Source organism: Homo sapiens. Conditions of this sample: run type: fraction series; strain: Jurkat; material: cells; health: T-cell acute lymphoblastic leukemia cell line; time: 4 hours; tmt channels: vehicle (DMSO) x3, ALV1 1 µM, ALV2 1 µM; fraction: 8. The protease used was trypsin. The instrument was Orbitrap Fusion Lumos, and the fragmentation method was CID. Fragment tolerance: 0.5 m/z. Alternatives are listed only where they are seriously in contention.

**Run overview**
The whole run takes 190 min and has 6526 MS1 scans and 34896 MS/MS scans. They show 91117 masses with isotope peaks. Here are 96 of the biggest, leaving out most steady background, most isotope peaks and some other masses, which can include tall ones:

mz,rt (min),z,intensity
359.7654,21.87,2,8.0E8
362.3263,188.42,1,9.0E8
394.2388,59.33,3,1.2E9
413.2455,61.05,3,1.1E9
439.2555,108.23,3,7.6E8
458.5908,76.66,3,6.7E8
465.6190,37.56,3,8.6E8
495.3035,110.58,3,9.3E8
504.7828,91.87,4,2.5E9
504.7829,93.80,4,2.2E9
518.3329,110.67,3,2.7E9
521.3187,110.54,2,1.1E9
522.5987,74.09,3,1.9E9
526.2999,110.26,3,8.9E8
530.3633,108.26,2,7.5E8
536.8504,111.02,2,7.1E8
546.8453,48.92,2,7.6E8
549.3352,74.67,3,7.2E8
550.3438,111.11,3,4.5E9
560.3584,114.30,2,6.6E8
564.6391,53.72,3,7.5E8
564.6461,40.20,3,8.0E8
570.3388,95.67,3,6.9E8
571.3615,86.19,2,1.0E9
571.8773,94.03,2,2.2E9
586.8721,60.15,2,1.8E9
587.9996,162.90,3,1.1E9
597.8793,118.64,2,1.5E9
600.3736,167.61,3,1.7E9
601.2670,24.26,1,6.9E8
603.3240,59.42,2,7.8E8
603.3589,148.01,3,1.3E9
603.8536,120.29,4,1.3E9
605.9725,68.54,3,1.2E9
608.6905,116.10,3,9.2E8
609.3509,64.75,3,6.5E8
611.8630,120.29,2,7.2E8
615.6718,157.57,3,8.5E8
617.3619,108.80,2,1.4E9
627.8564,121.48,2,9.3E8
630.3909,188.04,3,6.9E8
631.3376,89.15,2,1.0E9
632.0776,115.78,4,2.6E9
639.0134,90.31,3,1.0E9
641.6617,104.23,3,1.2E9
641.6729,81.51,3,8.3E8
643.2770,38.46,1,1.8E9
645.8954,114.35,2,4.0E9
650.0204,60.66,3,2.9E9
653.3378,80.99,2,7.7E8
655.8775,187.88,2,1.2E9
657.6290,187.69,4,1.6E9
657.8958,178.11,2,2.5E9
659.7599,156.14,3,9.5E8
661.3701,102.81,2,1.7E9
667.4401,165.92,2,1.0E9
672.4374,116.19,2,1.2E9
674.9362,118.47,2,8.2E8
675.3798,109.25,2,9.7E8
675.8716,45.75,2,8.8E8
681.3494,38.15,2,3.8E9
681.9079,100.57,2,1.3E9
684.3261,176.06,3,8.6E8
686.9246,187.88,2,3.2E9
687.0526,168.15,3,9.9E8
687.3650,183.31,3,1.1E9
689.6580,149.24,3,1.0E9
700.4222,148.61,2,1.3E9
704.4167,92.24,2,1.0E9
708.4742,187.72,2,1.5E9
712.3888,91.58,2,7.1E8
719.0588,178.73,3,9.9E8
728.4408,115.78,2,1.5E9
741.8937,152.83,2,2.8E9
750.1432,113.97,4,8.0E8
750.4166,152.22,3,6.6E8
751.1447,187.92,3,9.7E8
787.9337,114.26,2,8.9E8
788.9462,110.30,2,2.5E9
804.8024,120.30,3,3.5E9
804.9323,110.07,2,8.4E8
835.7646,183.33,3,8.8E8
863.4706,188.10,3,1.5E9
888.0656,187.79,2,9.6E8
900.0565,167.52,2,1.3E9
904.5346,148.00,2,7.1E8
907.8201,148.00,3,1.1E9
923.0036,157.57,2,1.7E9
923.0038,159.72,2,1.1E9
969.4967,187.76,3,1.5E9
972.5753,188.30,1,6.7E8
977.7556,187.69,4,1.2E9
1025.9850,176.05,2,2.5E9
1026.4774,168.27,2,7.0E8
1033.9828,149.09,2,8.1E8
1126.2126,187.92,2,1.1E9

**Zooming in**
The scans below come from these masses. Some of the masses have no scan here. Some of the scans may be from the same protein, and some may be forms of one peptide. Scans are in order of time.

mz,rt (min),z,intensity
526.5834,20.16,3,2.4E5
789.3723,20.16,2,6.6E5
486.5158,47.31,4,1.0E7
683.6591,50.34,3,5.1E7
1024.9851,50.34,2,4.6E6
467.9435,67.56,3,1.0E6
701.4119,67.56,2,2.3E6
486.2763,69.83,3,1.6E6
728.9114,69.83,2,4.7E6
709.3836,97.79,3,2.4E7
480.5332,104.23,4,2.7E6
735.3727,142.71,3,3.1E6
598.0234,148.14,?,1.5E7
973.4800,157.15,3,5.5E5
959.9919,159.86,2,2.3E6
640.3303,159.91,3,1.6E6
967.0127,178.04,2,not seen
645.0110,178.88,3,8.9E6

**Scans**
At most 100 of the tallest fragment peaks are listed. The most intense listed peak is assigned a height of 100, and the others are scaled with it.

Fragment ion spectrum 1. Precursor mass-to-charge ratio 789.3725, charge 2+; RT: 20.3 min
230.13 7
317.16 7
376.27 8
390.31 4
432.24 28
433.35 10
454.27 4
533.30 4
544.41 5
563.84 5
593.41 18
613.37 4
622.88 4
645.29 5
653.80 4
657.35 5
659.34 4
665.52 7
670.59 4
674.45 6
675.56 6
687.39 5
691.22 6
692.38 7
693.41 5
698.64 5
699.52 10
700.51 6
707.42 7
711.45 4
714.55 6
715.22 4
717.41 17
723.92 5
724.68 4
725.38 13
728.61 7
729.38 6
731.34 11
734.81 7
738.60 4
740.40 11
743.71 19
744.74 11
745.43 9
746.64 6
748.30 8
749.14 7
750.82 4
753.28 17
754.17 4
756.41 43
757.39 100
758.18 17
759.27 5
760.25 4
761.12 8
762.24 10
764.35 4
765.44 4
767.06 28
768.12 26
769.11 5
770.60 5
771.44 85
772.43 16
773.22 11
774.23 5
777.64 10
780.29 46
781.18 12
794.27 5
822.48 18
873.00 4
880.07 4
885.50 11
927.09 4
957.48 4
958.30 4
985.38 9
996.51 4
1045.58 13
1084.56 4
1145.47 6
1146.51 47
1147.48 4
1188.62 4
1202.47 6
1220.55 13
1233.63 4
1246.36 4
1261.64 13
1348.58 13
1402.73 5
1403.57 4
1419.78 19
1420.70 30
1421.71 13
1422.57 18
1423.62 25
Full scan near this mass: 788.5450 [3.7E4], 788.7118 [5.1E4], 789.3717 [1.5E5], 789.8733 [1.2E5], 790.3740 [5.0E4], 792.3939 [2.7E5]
Labelled peaks:
b1: 317.16
y1: 376.27
b2: 432.24
b3: 533.30
y3: 593.41
y4: 756.41
precursor-18^2+: 780.29
b5: 822.48
y5: 885.50
b6: 985.38
y6: 1045.58
b7: 1145.47
y7: 1146.51
y7 iso1: 1147.48
b8: 1202.47
y8: 1261.64
Putative IDs:
* (+229.16)-SDTC(+57.02)EYC(+57.02)GK(+229.16) [99%]
Source protein: B-cell lymphoma/leukemia 11B (BCL11B, Q9C0K0) (or a close relative)

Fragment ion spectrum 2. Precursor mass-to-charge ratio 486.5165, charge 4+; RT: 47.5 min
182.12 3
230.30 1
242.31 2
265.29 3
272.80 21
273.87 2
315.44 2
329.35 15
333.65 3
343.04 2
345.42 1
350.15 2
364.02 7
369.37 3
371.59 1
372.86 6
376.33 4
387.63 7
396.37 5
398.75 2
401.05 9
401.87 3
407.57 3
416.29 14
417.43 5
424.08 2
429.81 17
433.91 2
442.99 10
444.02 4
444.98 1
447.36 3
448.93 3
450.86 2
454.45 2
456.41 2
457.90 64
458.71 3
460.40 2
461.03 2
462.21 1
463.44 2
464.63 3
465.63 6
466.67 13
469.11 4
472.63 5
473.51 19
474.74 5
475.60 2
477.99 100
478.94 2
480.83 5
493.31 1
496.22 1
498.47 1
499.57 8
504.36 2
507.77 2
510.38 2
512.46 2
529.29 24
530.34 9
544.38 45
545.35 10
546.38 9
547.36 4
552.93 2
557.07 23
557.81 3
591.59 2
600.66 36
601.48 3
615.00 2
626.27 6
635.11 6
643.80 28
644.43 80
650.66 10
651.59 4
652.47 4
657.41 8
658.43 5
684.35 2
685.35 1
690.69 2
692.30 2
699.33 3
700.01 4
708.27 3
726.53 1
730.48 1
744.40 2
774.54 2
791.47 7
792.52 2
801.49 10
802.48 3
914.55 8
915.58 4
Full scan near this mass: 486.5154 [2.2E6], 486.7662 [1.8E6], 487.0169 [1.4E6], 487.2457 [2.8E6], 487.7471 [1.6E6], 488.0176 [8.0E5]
Labelled peaks:
b4^2+: 329.35
y1: 376.33
b2 or b6^2+: 416.29
y9^3+: 429.81
y5^2+: 442.99
y6^2+: 499.57
b3: 529.29
y7^2+: 557.07
y8^2+: 600.66
y9^2+: 643.80
b4: 657.41
Putative IDs:
* (+229.16)-GELQSSDLFHHSK(+229.16) [99%]
Source protein: Procollagen-lysine,2-oxoglutarate 5-dioxygenase 1 (PLOD1, Q02809)

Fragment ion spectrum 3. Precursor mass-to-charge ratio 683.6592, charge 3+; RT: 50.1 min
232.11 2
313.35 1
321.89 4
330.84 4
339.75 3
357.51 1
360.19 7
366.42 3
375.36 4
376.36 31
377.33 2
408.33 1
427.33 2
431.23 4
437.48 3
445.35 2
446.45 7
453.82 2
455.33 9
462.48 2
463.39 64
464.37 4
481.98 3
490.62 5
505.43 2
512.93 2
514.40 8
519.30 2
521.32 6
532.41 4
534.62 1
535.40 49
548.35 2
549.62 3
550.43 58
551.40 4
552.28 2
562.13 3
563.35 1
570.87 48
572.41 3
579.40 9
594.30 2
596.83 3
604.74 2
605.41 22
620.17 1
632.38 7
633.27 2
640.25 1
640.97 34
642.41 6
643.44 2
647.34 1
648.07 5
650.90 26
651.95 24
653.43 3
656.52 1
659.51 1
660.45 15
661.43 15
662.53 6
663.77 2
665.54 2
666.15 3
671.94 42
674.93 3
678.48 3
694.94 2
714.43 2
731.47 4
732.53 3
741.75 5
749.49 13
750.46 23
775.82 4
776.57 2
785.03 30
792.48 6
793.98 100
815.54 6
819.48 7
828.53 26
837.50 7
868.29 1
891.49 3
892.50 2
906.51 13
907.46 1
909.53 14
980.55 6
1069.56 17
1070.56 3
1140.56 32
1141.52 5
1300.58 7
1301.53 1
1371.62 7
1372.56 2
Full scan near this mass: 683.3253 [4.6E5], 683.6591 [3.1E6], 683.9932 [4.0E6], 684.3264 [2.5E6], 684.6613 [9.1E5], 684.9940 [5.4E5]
Labelled peaks:
y4^2+: 339.75
y5^2+: 375.36
y1: 376.36
y1 iso1: 377.33
y6^2+: 455.33
y2: 463.39
y2 iso1: 464.37
y3-18: 532.41
b6^2+: 535.40
y3: 550.43
y3 iso1: 551.40
b7^2+: 570.87
y8^2+: 572.41
b3: 632.38
b3 iso1: 633.27
b8^2+: 650.90
y4-18: 660.45
y4-17: 661.43
y4-17 iso1: 662.53
y4: 678.48
y5-18: 731.47
y5: 749.49
b10^2+: 750.46
b11-18^2+: 785.03
b4: 792.48
b11^2+: 793.98
b12-18^2+: 828.53
b12^2+: 837.50
y6-18: 891.49
b5: 906.51
b5 iso1: 907.46
y6: 909.53
y7: 980.55
b6: 1069.56
b6 iso1: 1070.56
b7: 1140.56
b7 iso1: 1141.52
b8: 1300.58
b8 iso1: 1301.53
b9: 1371.62
b9 iso1: 1372.56
Putative IDs:
* (+229.16)-C(+57.02)ELC(+57.02)NYAC(+57.02)AQSSK(+229.16) [99%]
Source protein: B-cell lymphoma/leukemia 11B (BCL11B, Q9C0K0) (or a close relative)

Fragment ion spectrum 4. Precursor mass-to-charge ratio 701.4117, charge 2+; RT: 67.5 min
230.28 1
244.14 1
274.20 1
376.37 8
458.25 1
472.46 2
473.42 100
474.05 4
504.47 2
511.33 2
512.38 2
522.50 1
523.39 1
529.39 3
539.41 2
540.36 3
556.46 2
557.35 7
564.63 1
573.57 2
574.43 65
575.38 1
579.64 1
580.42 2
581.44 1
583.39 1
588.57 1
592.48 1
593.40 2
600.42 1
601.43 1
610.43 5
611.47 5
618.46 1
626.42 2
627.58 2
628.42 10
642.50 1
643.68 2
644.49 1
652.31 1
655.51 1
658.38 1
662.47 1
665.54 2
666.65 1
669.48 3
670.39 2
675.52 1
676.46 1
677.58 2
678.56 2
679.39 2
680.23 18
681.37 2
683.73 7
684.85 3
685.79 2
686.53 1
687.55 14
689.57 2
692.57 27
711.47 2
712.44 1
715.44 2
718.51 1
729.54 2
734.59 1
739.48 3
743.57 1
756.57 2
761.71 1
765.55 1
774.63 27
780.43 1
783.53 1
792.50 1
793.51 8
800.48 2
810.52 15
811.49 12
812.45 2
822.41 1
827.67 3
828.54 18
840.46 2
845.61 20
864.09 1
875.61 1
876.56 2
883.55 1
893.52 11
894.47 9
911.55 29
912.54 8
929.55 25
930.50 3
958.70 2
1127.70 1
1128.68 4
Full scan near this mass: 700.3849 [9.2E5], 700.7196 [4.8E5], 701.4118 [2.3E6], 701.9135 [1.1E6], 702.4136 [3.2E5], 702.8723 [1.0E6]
Labelled peaks:
y1: 376.37
y2: 473.42
a5: 529.39
b5-18: 539.41
b5-17: 540.36
y3-18: 556.46
b5: 557.35
y3: 574.43
y3 iso1: 575.38
b6-18: 610.43
b6-17: 611.47
b6: 628.42
y4-18: 669.48
y4-18 iso1: 670.39
y4: 687.55
precursor-18^2+: 692.57
y5: 774.63
b8-18: 810.52
y6-18: 827.67
b8: 828.54
y6: 845.61
b9-18: 911.55
b9: 929.55
b9 iso1: 930.50
Putative IDs:
* VTENLASLTPK(+229.16) [99%]
Source protein: Splicing factor ESS-2 homolog (ESS2, Q96DF8)

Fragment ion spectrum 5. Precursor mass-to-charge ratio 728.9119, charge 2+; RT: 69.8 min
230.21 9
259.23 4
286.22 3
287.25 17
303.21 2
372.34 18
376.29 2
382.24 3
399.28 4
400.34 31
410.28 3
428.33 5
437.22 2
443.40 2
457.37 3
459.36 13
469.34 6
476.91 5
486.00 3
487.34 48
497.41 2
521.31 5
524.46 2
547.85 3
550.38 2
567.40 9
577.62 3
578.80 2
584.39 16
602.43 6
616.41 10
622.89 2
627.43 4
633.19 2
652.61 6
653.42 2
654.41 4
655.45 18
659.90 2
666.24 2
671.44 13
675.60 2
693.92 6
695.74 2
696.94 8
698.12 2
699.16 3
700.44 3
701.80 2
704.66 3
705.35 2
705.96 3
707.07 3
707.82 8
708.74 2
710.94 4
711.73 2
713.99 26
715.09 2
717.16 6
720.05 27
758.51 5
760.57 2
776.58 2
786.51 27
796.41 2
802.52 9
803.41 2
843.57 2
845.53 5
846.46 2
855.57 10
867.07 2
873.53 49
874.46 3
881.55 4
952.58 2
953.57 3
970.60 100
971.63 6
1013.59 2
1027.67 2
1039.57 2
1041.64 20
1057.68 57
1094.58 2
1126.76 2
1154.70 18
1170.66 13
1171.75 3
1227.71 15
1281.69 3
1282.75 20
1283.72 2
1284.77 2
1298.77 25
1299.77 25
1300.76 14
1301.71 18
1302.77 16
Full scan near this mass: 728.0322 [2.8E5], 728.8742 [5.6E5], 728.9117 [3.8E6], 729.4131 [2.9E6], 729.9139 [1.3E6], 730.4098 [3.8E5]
Labelled peaks:
a1: 259.23
y2-17: 286.22
b1: 287.25
y2: 303.21
a2: 372.34
b2-18: 382.24
y3-17: 399.28
b2: 400.34
a3: 459.36
y4 or b3: 487.34
y5-17 or b4-17: 567.40
y5 or b4: 584.39
a5: 627.43
y6-17: 654.41
b5: 655.45
y6: 671.44
precursor-18^2+: 720.05
a6: 758.51
b6: 786.51
y7: 802.52
y7 iso1: 803.41
a7: 845.53
b7-18 or y8-18: 855.57
y8: 873.53
y8 iso1: 874.46
y9: 970.60
y9 iso1: 971.63
b9: 1041.64
y10: 1057.68
b10: 1154.70
y11: 1170.66
y11 iso1: 1171.75
b11: 1282.75
b11 iso1: 1283.72
Putative IDs:
* (+229.16)-GLSPAMSPALQR [99%]
Source protein: Splicing factor ESS-2 homolog (ESS2, Q96DF8)

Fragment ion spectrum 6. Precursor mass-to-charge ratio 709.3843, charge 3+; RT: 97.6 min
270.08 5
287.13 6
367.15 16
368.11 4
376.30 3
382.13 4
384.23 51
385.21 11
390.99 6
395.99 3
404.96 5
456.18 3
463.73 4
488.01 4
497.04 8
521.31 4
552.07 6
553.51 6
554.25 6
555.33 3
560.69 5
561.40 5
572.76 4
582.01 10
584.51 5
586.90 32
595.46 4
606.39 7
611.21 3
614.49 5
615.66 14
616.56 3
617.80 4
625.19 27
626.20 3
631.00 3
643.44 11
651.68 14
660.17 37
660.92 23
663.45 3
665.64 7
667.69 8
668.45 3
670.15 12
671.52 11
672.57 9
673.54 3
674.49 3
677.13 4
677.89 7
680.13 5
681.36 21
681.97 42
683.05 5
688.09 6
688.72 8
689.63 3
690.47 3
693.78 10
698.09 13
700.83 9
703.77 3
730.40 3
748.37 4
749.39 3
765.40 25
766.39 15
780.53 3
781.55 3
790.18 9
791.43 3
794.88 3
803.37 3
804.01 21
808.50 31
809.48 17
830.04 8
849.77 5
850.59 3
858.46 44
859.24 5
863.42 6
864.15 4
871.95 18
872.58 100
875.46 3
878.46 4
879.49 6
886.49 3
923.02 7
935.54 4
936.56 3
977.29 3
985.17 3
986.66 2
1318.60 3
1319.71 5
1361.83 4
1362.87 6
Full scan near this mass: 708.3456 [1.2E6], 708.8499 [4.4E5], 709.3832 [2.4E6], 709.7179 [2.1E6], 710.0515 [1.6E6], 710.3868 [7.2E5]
Labelled peaks:
y3: 287.13
y4-17: 367.15
y4-17 iso1: 368.11
y4: 384.23
y4 iso1: 385.21
y5: 521.31
b13^3+: 582.01
b3: 584.51
b9^2+: 625.19
a4: 643.44
y12^2+: 660.17
b4: 671.52
b10^2+: 681.36
y7: 765.40
y7 iso1: 766.39
b5: 808.50
b5 iso1: 809.48
b13^2+: 871.95
y8: 878.46
y12: 1318.60
b10: 1361.83
Putative IDs:
* (+229.16)-ILQSHPSQQLPFHPPGN [99%]
Source protein: Isoform 9 of Ataxin-2-like protein (ATXN2L, Q8WWM7-9)

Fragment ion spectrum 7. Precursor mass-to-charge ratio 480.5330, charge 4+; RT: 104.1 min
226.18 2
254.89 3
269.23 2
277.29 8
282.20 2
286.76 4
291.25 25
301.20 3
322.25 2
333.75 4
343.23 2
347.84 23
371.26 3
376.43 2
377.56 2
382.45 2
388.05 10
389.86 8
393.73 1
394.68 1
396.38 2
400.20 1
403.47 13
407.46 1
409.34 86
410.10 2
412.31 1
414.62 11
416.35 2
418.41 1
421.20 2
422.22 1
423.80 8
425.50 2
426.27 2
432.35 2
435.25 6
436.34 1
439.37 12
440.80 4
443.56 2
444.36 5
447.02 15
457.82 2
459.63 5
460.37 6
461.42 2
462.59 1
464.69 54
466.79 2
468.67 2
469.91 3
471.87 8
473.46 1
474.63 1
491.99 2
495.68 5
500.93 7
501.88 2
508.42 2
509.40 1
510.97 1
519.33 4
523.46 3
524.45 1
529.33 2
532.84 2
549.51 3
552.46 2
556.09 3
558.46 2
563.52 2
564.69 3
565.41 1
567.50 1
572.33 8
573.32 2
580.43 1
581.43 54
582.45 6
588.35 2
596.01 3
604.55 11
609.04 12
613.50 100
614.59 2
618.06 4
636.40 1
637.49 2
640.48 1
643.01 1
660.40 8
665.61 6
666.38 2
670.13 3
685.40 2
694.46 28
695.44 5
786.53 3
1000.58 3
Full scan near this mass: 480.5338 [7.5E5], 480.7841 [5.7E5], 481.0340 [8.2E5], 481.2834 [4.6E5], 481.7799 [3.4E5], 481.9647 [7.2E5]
Labelled peaks:
b3^2+: 291.25
b4^2+: 347.84
y10^3+: 409.34
y3: 435.25
y3 iso1: 436.34
b2: 444.36
y11^3+: 447.02
y8^2+: 500.93
y4: 572.33
y4 iso1: 573.32
b3: 581.43
b3 iso1: 582.45
y10-18^2+: 604.55
b9-18^2+: 609.04
y10^2+: 613.50
b9^2+: 618.06
y11^2+: 670.13
b4: 694.46
b4 iso1: 695.44
y6: 786.53
y8: 1000.58
Putative IDs:
* (+229.16)-LTHLPQTLTIHLM(+15.99)R [99%]
Source protein: Ubl carboxyl-terminal hydrolase 18 (USP18, Q9UMW8)

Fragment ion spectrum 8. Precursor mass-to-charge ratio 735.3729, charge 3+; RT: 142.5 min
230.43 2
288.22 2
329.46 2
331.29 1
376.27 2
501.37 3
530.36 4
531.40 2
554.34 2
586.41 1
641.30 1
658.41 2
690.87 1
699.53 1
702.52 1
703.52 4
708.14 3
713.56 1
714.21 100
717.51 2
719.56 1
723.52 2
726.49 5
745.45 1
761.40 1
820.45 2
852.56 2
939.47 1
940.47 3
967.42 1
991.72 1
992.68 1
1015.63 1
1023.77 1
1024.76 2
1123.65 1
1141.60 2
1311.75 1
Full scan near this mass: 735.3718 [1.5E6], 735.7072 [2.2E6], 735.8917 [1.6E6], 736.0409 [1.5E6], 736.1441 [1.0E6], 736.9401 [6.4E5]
Labelled peaks:
b3: 501.37
y12-18^3+: 530.36
Putative IDs:
* (+229.16)-TGIPFSQM(+15.99)IFFDDERR [90%]
Source protein: Magnesium-dependent phosphatase 1 (MDP1, Q86V88)

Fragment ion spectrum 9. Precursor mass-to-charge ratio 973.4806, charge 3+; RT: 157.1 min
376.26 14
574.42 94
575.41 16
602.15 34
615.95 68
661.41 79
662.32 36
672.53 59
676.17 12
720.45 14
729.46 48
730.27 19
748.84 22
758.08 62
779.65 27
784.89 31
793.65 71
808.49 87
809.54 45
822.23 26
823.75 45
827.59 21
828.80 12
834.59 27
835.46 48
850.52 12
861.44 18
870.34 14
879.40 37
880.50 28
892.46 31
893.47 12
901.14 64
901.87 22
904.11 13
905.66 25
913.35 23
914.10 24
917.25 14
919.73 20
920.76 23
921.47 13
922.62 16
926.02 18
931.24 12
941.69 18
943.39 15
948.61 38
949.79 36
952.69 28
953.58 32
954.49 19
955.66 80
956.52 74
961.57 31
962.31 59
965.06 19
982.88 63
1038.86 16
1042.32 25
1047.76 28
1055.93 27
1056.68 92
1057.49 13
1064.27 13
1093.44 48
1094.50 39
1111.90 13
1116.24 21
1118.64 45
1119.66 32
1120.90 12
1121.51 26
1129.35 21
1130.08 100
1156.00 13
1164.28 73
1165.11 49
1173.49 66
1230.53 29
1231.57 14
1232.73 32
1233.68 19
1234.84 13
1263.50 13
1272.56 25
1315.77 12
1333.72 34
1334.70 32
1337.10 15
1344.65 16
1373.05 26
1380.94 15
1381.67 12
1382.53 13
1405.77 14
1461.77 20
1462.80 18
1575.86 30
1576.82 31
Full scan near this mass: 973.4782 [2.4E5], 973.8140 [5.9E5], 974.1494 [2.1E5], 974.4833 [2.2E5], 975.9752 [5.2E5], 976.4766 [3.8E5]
Labelled peaks:
y1: 376.26
y3: 574.42
y3 iso1: 575.41
b8^2+: 615.95
y4: 661.41
y4 iso1: 662.32
b9^2+: 672.53
b10-18^2+: 720.45
b10^2+: 729.46
b11-18^2+: 748.84
b11^2+: 758.08
b12^2+: 793.65
y5: 808.49
y5 iso1: 809.54
b5-18: 861.44
b5: 879.40
b14^2+: 901.14
y14^2+: 913.35
y6: 955.66
b15^2+: 982.88
b16^2+: 1055.93
b7: 1093.44
b7 iso1: 1094.50
y7: 1118.64
y7 iso1: 1119.66
b18^2+: 1173.49
b8: 1230.53
b8 iso1: 1231.57
y8: 1232.73
y8 iso1: 1233.68
b20^2+: 1272.56
y9: 1333.72
y9 iso1: 1334.70
y11: 1461.77
y11 iso1: 1462.80
y12: 1575.86
y12 iso1: 1576.82
Putative IDs:
* (+229.16)-DC(+57.02)C(+57.02)TIVDHINGATNYFFSPTK(+229.16) [99%]
Source protein: Nucleotidyltransferase MB21D2 (MB21D2, Q8IYB1)

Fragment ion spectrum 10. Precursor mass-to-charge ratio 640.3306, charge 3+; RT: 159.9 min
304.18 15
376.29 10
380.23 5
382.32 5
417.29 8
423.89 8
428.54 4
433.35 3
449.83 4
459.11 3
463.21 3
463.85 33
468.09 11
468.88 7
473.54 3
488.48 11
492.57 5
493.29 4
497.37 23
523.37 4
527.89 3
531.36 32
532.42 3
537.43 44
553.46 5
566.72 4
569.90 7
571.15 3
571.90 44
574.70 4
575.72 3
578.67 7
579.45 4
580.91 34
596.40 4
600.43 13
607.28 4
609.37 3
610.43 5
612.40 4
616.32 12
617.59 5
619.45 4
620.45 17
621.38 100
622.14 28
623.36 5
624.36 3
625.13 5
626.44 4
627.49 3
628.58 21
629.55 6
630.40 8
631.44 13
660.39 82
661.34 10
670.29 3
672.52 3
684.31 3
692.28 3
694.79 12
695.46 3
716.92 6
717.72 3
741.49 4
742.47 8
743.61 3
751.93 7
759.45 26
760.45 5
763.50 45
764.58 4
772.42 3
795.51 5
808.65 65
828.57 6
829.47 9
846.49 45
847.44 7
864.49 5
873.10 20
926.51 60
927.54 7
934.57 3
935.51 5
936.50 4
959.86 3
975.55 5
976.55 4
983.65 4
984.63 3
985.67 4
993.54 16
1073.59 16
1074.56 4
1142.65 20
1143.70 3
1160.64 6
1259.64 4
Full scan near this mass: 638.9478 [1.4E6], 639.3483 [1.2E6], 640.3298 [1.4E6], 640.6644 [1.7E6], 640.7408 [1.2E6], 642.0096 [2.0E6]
Labelled peaks:
y2: 304.18
y6^2+: 380.23
y3: 417.29
y7^2+: 423.89
y8-18^2+: 488.48
y8^2+: 497.37
y4: 531.36
y4 iso1: 532.42
b6^2+: 537.43
b7-18^2+: 571.90
b7^2+: 580.91
b3: 600.43
b8-18^2+: 621.38
b8^2+: 630.40
y5: 660.39
y5 iso1: 661.34
b9^2+: 694.79
b10^2+: 751.93
y6: 759.45
y6 iso1: 760.45
b4: 763.50
b4 iso1: 764.58
b11^2+: 808.65
y7-17: 829.47
y7: 846.49
y7 iso1: 847.44
b12^2+: 873.10
b5: 926.51
b5 iso1: 927.54
y8: 993.54
b6: 1073.59
b6 iso1: 1074.56
b7-18: 1142.65
b7-18 iso1: 1143.70
b7: 1160.64
b8: 1259.64
Putative IDs:
* (+229.16)-QIEYYFSVENLER [99%]
Source protein: La-related protein 1B (LARP1B, Q659C4)

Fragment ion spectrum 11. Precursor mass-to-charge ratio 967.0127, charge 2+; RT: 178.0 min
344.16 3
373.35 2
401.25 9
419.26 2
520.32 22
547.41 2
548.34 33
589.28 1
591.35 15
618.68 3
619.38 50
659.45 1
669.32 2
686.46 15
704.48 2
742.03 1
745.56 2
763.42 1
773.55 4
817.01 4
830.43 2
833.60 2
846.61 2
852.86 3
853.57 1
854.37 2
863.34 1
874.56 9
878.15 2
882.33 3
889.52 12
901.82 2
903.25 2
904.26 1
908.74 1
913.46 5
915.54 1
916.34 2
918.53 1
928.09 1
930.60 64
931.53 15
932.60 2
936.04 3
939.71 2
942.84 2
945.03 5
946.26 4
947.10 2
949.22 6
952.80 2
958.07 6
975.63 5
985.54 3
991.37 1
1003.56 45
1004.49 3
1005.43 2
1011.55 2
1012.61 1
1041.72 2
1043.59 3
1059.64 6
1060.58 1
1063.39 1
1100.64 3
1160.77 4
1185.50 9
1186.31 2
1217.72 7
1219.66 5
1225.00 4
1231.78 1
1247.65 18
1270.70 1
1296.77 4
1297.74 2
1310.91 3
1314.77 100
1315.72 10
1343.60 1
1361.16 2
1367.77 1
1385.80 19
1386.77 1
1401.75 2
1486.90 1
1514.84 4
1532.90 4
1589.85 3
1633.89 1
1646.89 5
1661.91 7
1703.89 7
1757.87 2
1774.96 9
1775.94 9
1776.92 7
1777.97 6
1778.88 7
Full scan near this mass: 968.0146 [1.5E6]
Labelled peaks:
b2: 344.16
b3: 401.25
y3: 419.26
a4: 520.32
b4: 548.34
a5: 591.35
b5: 619.38
y6: 686.46
b7: 773.55
y7: 833.60
a8: 846.61
b8: 874.56
y8-17: 913.46
y8: 930.60
y8 iso1: 931.53
precursor-18^2+: 958.07
a9: 975.63
b9-18: 985.54
b9: 1003.56
b9 iso1: 1004.49
y9-18: 1041.72
y9: 1059.64
y9 iso1: 1060.58
b10: 1100.64
y10: 1160.77
y11: 1217.72
a11: 1219.66
b11: 1247.65
y12-18: 1296.77
y12: 1314.77
y12 iso1: 1315.72
y13: 1385.80
y13 iso1: 1386.77
b13: 1401.75
y14: 1532.90
y15: 1589.85
y16: 1646.89
b15: 1661.91
Putative IDs:
* (+229.16)-GGGFAPGTEPFPGLFPR [99%]
Source protein: B-cell lymphoma/leukemia 11B (BCL11B, Q9C0K0)

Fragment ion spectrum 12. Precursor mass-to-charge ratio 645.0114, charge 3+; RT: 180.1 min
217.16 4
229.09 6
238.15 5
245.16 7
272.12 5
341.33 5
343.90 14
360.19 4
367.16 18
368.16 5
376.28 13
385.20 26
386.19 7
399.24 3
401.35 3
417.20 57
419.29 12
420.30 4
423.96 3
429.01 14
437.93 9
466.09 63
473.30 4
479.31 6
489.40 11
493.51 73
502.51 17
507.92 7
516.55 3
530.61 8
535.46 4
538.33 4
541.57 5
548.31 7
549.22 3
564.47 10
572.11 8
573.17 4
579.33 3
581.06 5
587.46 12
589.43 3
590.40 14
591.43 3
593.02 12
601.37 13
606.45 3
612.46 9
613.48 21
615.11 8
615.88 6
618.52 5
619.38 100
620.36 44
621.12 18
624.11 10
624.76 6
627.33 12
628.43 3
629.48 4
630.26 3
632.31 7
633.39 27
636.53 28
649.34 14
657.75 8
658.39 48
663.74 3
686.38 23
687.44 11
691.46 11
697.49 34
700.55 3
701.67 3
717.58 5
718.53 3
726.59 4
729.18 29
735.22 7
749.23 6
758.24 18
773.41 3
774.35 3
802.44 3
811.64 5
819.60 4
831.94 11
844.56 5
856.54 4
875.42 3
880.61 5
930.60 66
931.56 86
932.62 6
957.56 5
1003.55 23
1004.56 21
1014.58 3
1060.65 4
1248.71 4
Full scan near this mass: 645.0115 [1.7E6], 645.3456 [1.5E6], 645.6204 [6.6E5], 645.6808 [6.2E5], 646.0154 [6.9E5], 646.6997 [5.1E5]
The same neutral mass as scan 11, at another charge, but 2 min later. Recurring here: that scan's b4, b5, b7, b9, y3, y6 and y8.
Labelled peaks:
y2: 272.12
y6^2+: 343.90
y7^2+: 417.20
y3: 419.29
y3 iso1: 420.30
b8-18^2+: 429.01
b8^2+: 437.93
y8^2+: 466.09
b9-18^2+: 493.51
b9^2+: 502.51
y9^2+: 530.61
b4: 548.31
b4 iso1: 549.22
y5: 589.43
b5-18: 601.37
b5: 619.38
b5 iso1: 620.36
y6: 686.38
y6 iso1: 687.44
b14^2+ or y14-18^2+: 758.24
b7: 773.41
y8: 930.60
b9: 1003.55
Putative IDs:
* (+229.16)-GGGFAPGTEPFPGLFPR [99%]
Source protein: B-cell lymphoma/leukemia 11B (BCL11B, Q9C0K0)

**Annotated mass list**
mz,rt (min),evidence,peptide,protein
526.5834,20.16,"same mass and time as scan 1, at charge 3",(+229.16)-SDTC(+57.02)EYC(+57.02)GK(+229.16),BCL11B (or a close relative)
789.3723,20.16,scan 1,(+229.16)-SDTC(+57.02)EYC(+57.02)GK(+229.16),BCL11B (or a close relative)
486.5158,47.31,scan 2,(+229.16)-GELQSSDLFHHSK(+229.16),PLOD1
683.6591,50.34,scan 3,(+229.16)-C(+57.02)ELC(+57.02)NYAC(+57.02)AQSSK(+229.16),BCL11B (or a close relative)
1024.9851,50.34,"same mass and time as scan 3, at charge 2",(+229.16)-C(+57.02)ELC(+57.02)NYAC(+57.02)AQSSK(+229.16),BCL11B (or a close relative)
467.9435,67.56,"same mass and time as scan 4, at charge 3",VTENLASLTPK(+229.16),ESS2
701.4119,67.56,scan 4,VTENLASLTPK(+229.16),ESS2
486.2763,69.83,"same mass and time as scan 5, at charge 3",(+229.16)-GLSPAMSPALQR,ESS2
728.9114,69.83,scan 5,(+229.16)-GLSPAMSPALQR,ESS2
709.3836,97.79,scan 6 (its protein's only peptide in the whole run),(+229.16)-ILQSHPSQQLPFHPPGN,ATXN2L (rests on one peptide)
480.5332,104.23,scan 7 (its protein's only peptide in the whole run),(+229.16)-LTHLPQTLTIHLM(+15.99)R,USP18 (rests on one peptide)
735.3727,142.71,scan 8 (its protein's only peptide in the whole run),(+229.16)-TGIPFSQM(+15.99)IFFDDERR,MDP1 (rests on one peptide)
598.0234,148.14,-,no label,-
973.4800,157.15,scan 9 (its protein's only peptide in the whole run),(+229.16)-DC(+57.02)C(+57.02)TIVDHINGATNYFFSPTK(+229.16),MB21D2 (rests on one peptide)
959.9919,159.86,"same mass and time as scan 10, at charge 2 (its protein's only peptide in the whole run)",(+229.16)-QIEYYFSVENLER,LARP1B (rests on one peptide)
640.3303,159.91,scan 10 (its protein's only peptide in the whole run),(+229.16)-QIEYYFSVENLER,LARP1B (rests on one peptide)
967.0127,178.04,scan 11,(+229.16)-GGGFAPGTEPFPGLFPR,BCL11B
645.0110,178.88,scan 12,(+229.16)-GGGFAPGTEPFPGLFPR,BCL11B

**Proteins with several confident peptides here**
- Scans 1, 3, 11 and 12: 3 peptides of B-cell lymphoma/leukemia 11B (BCL11B, Q9C0K0). These scans cover residues 655-671, 795-803 and 826-838 of its 894 residues. 2 of the peptides could also come from a close relative.
- Scans 4 and 5: 2 peptides of Splicing factor ESS-2 homolog (ESS2, Q96DF8). These scans cover residues 378-400 of its 476 residues.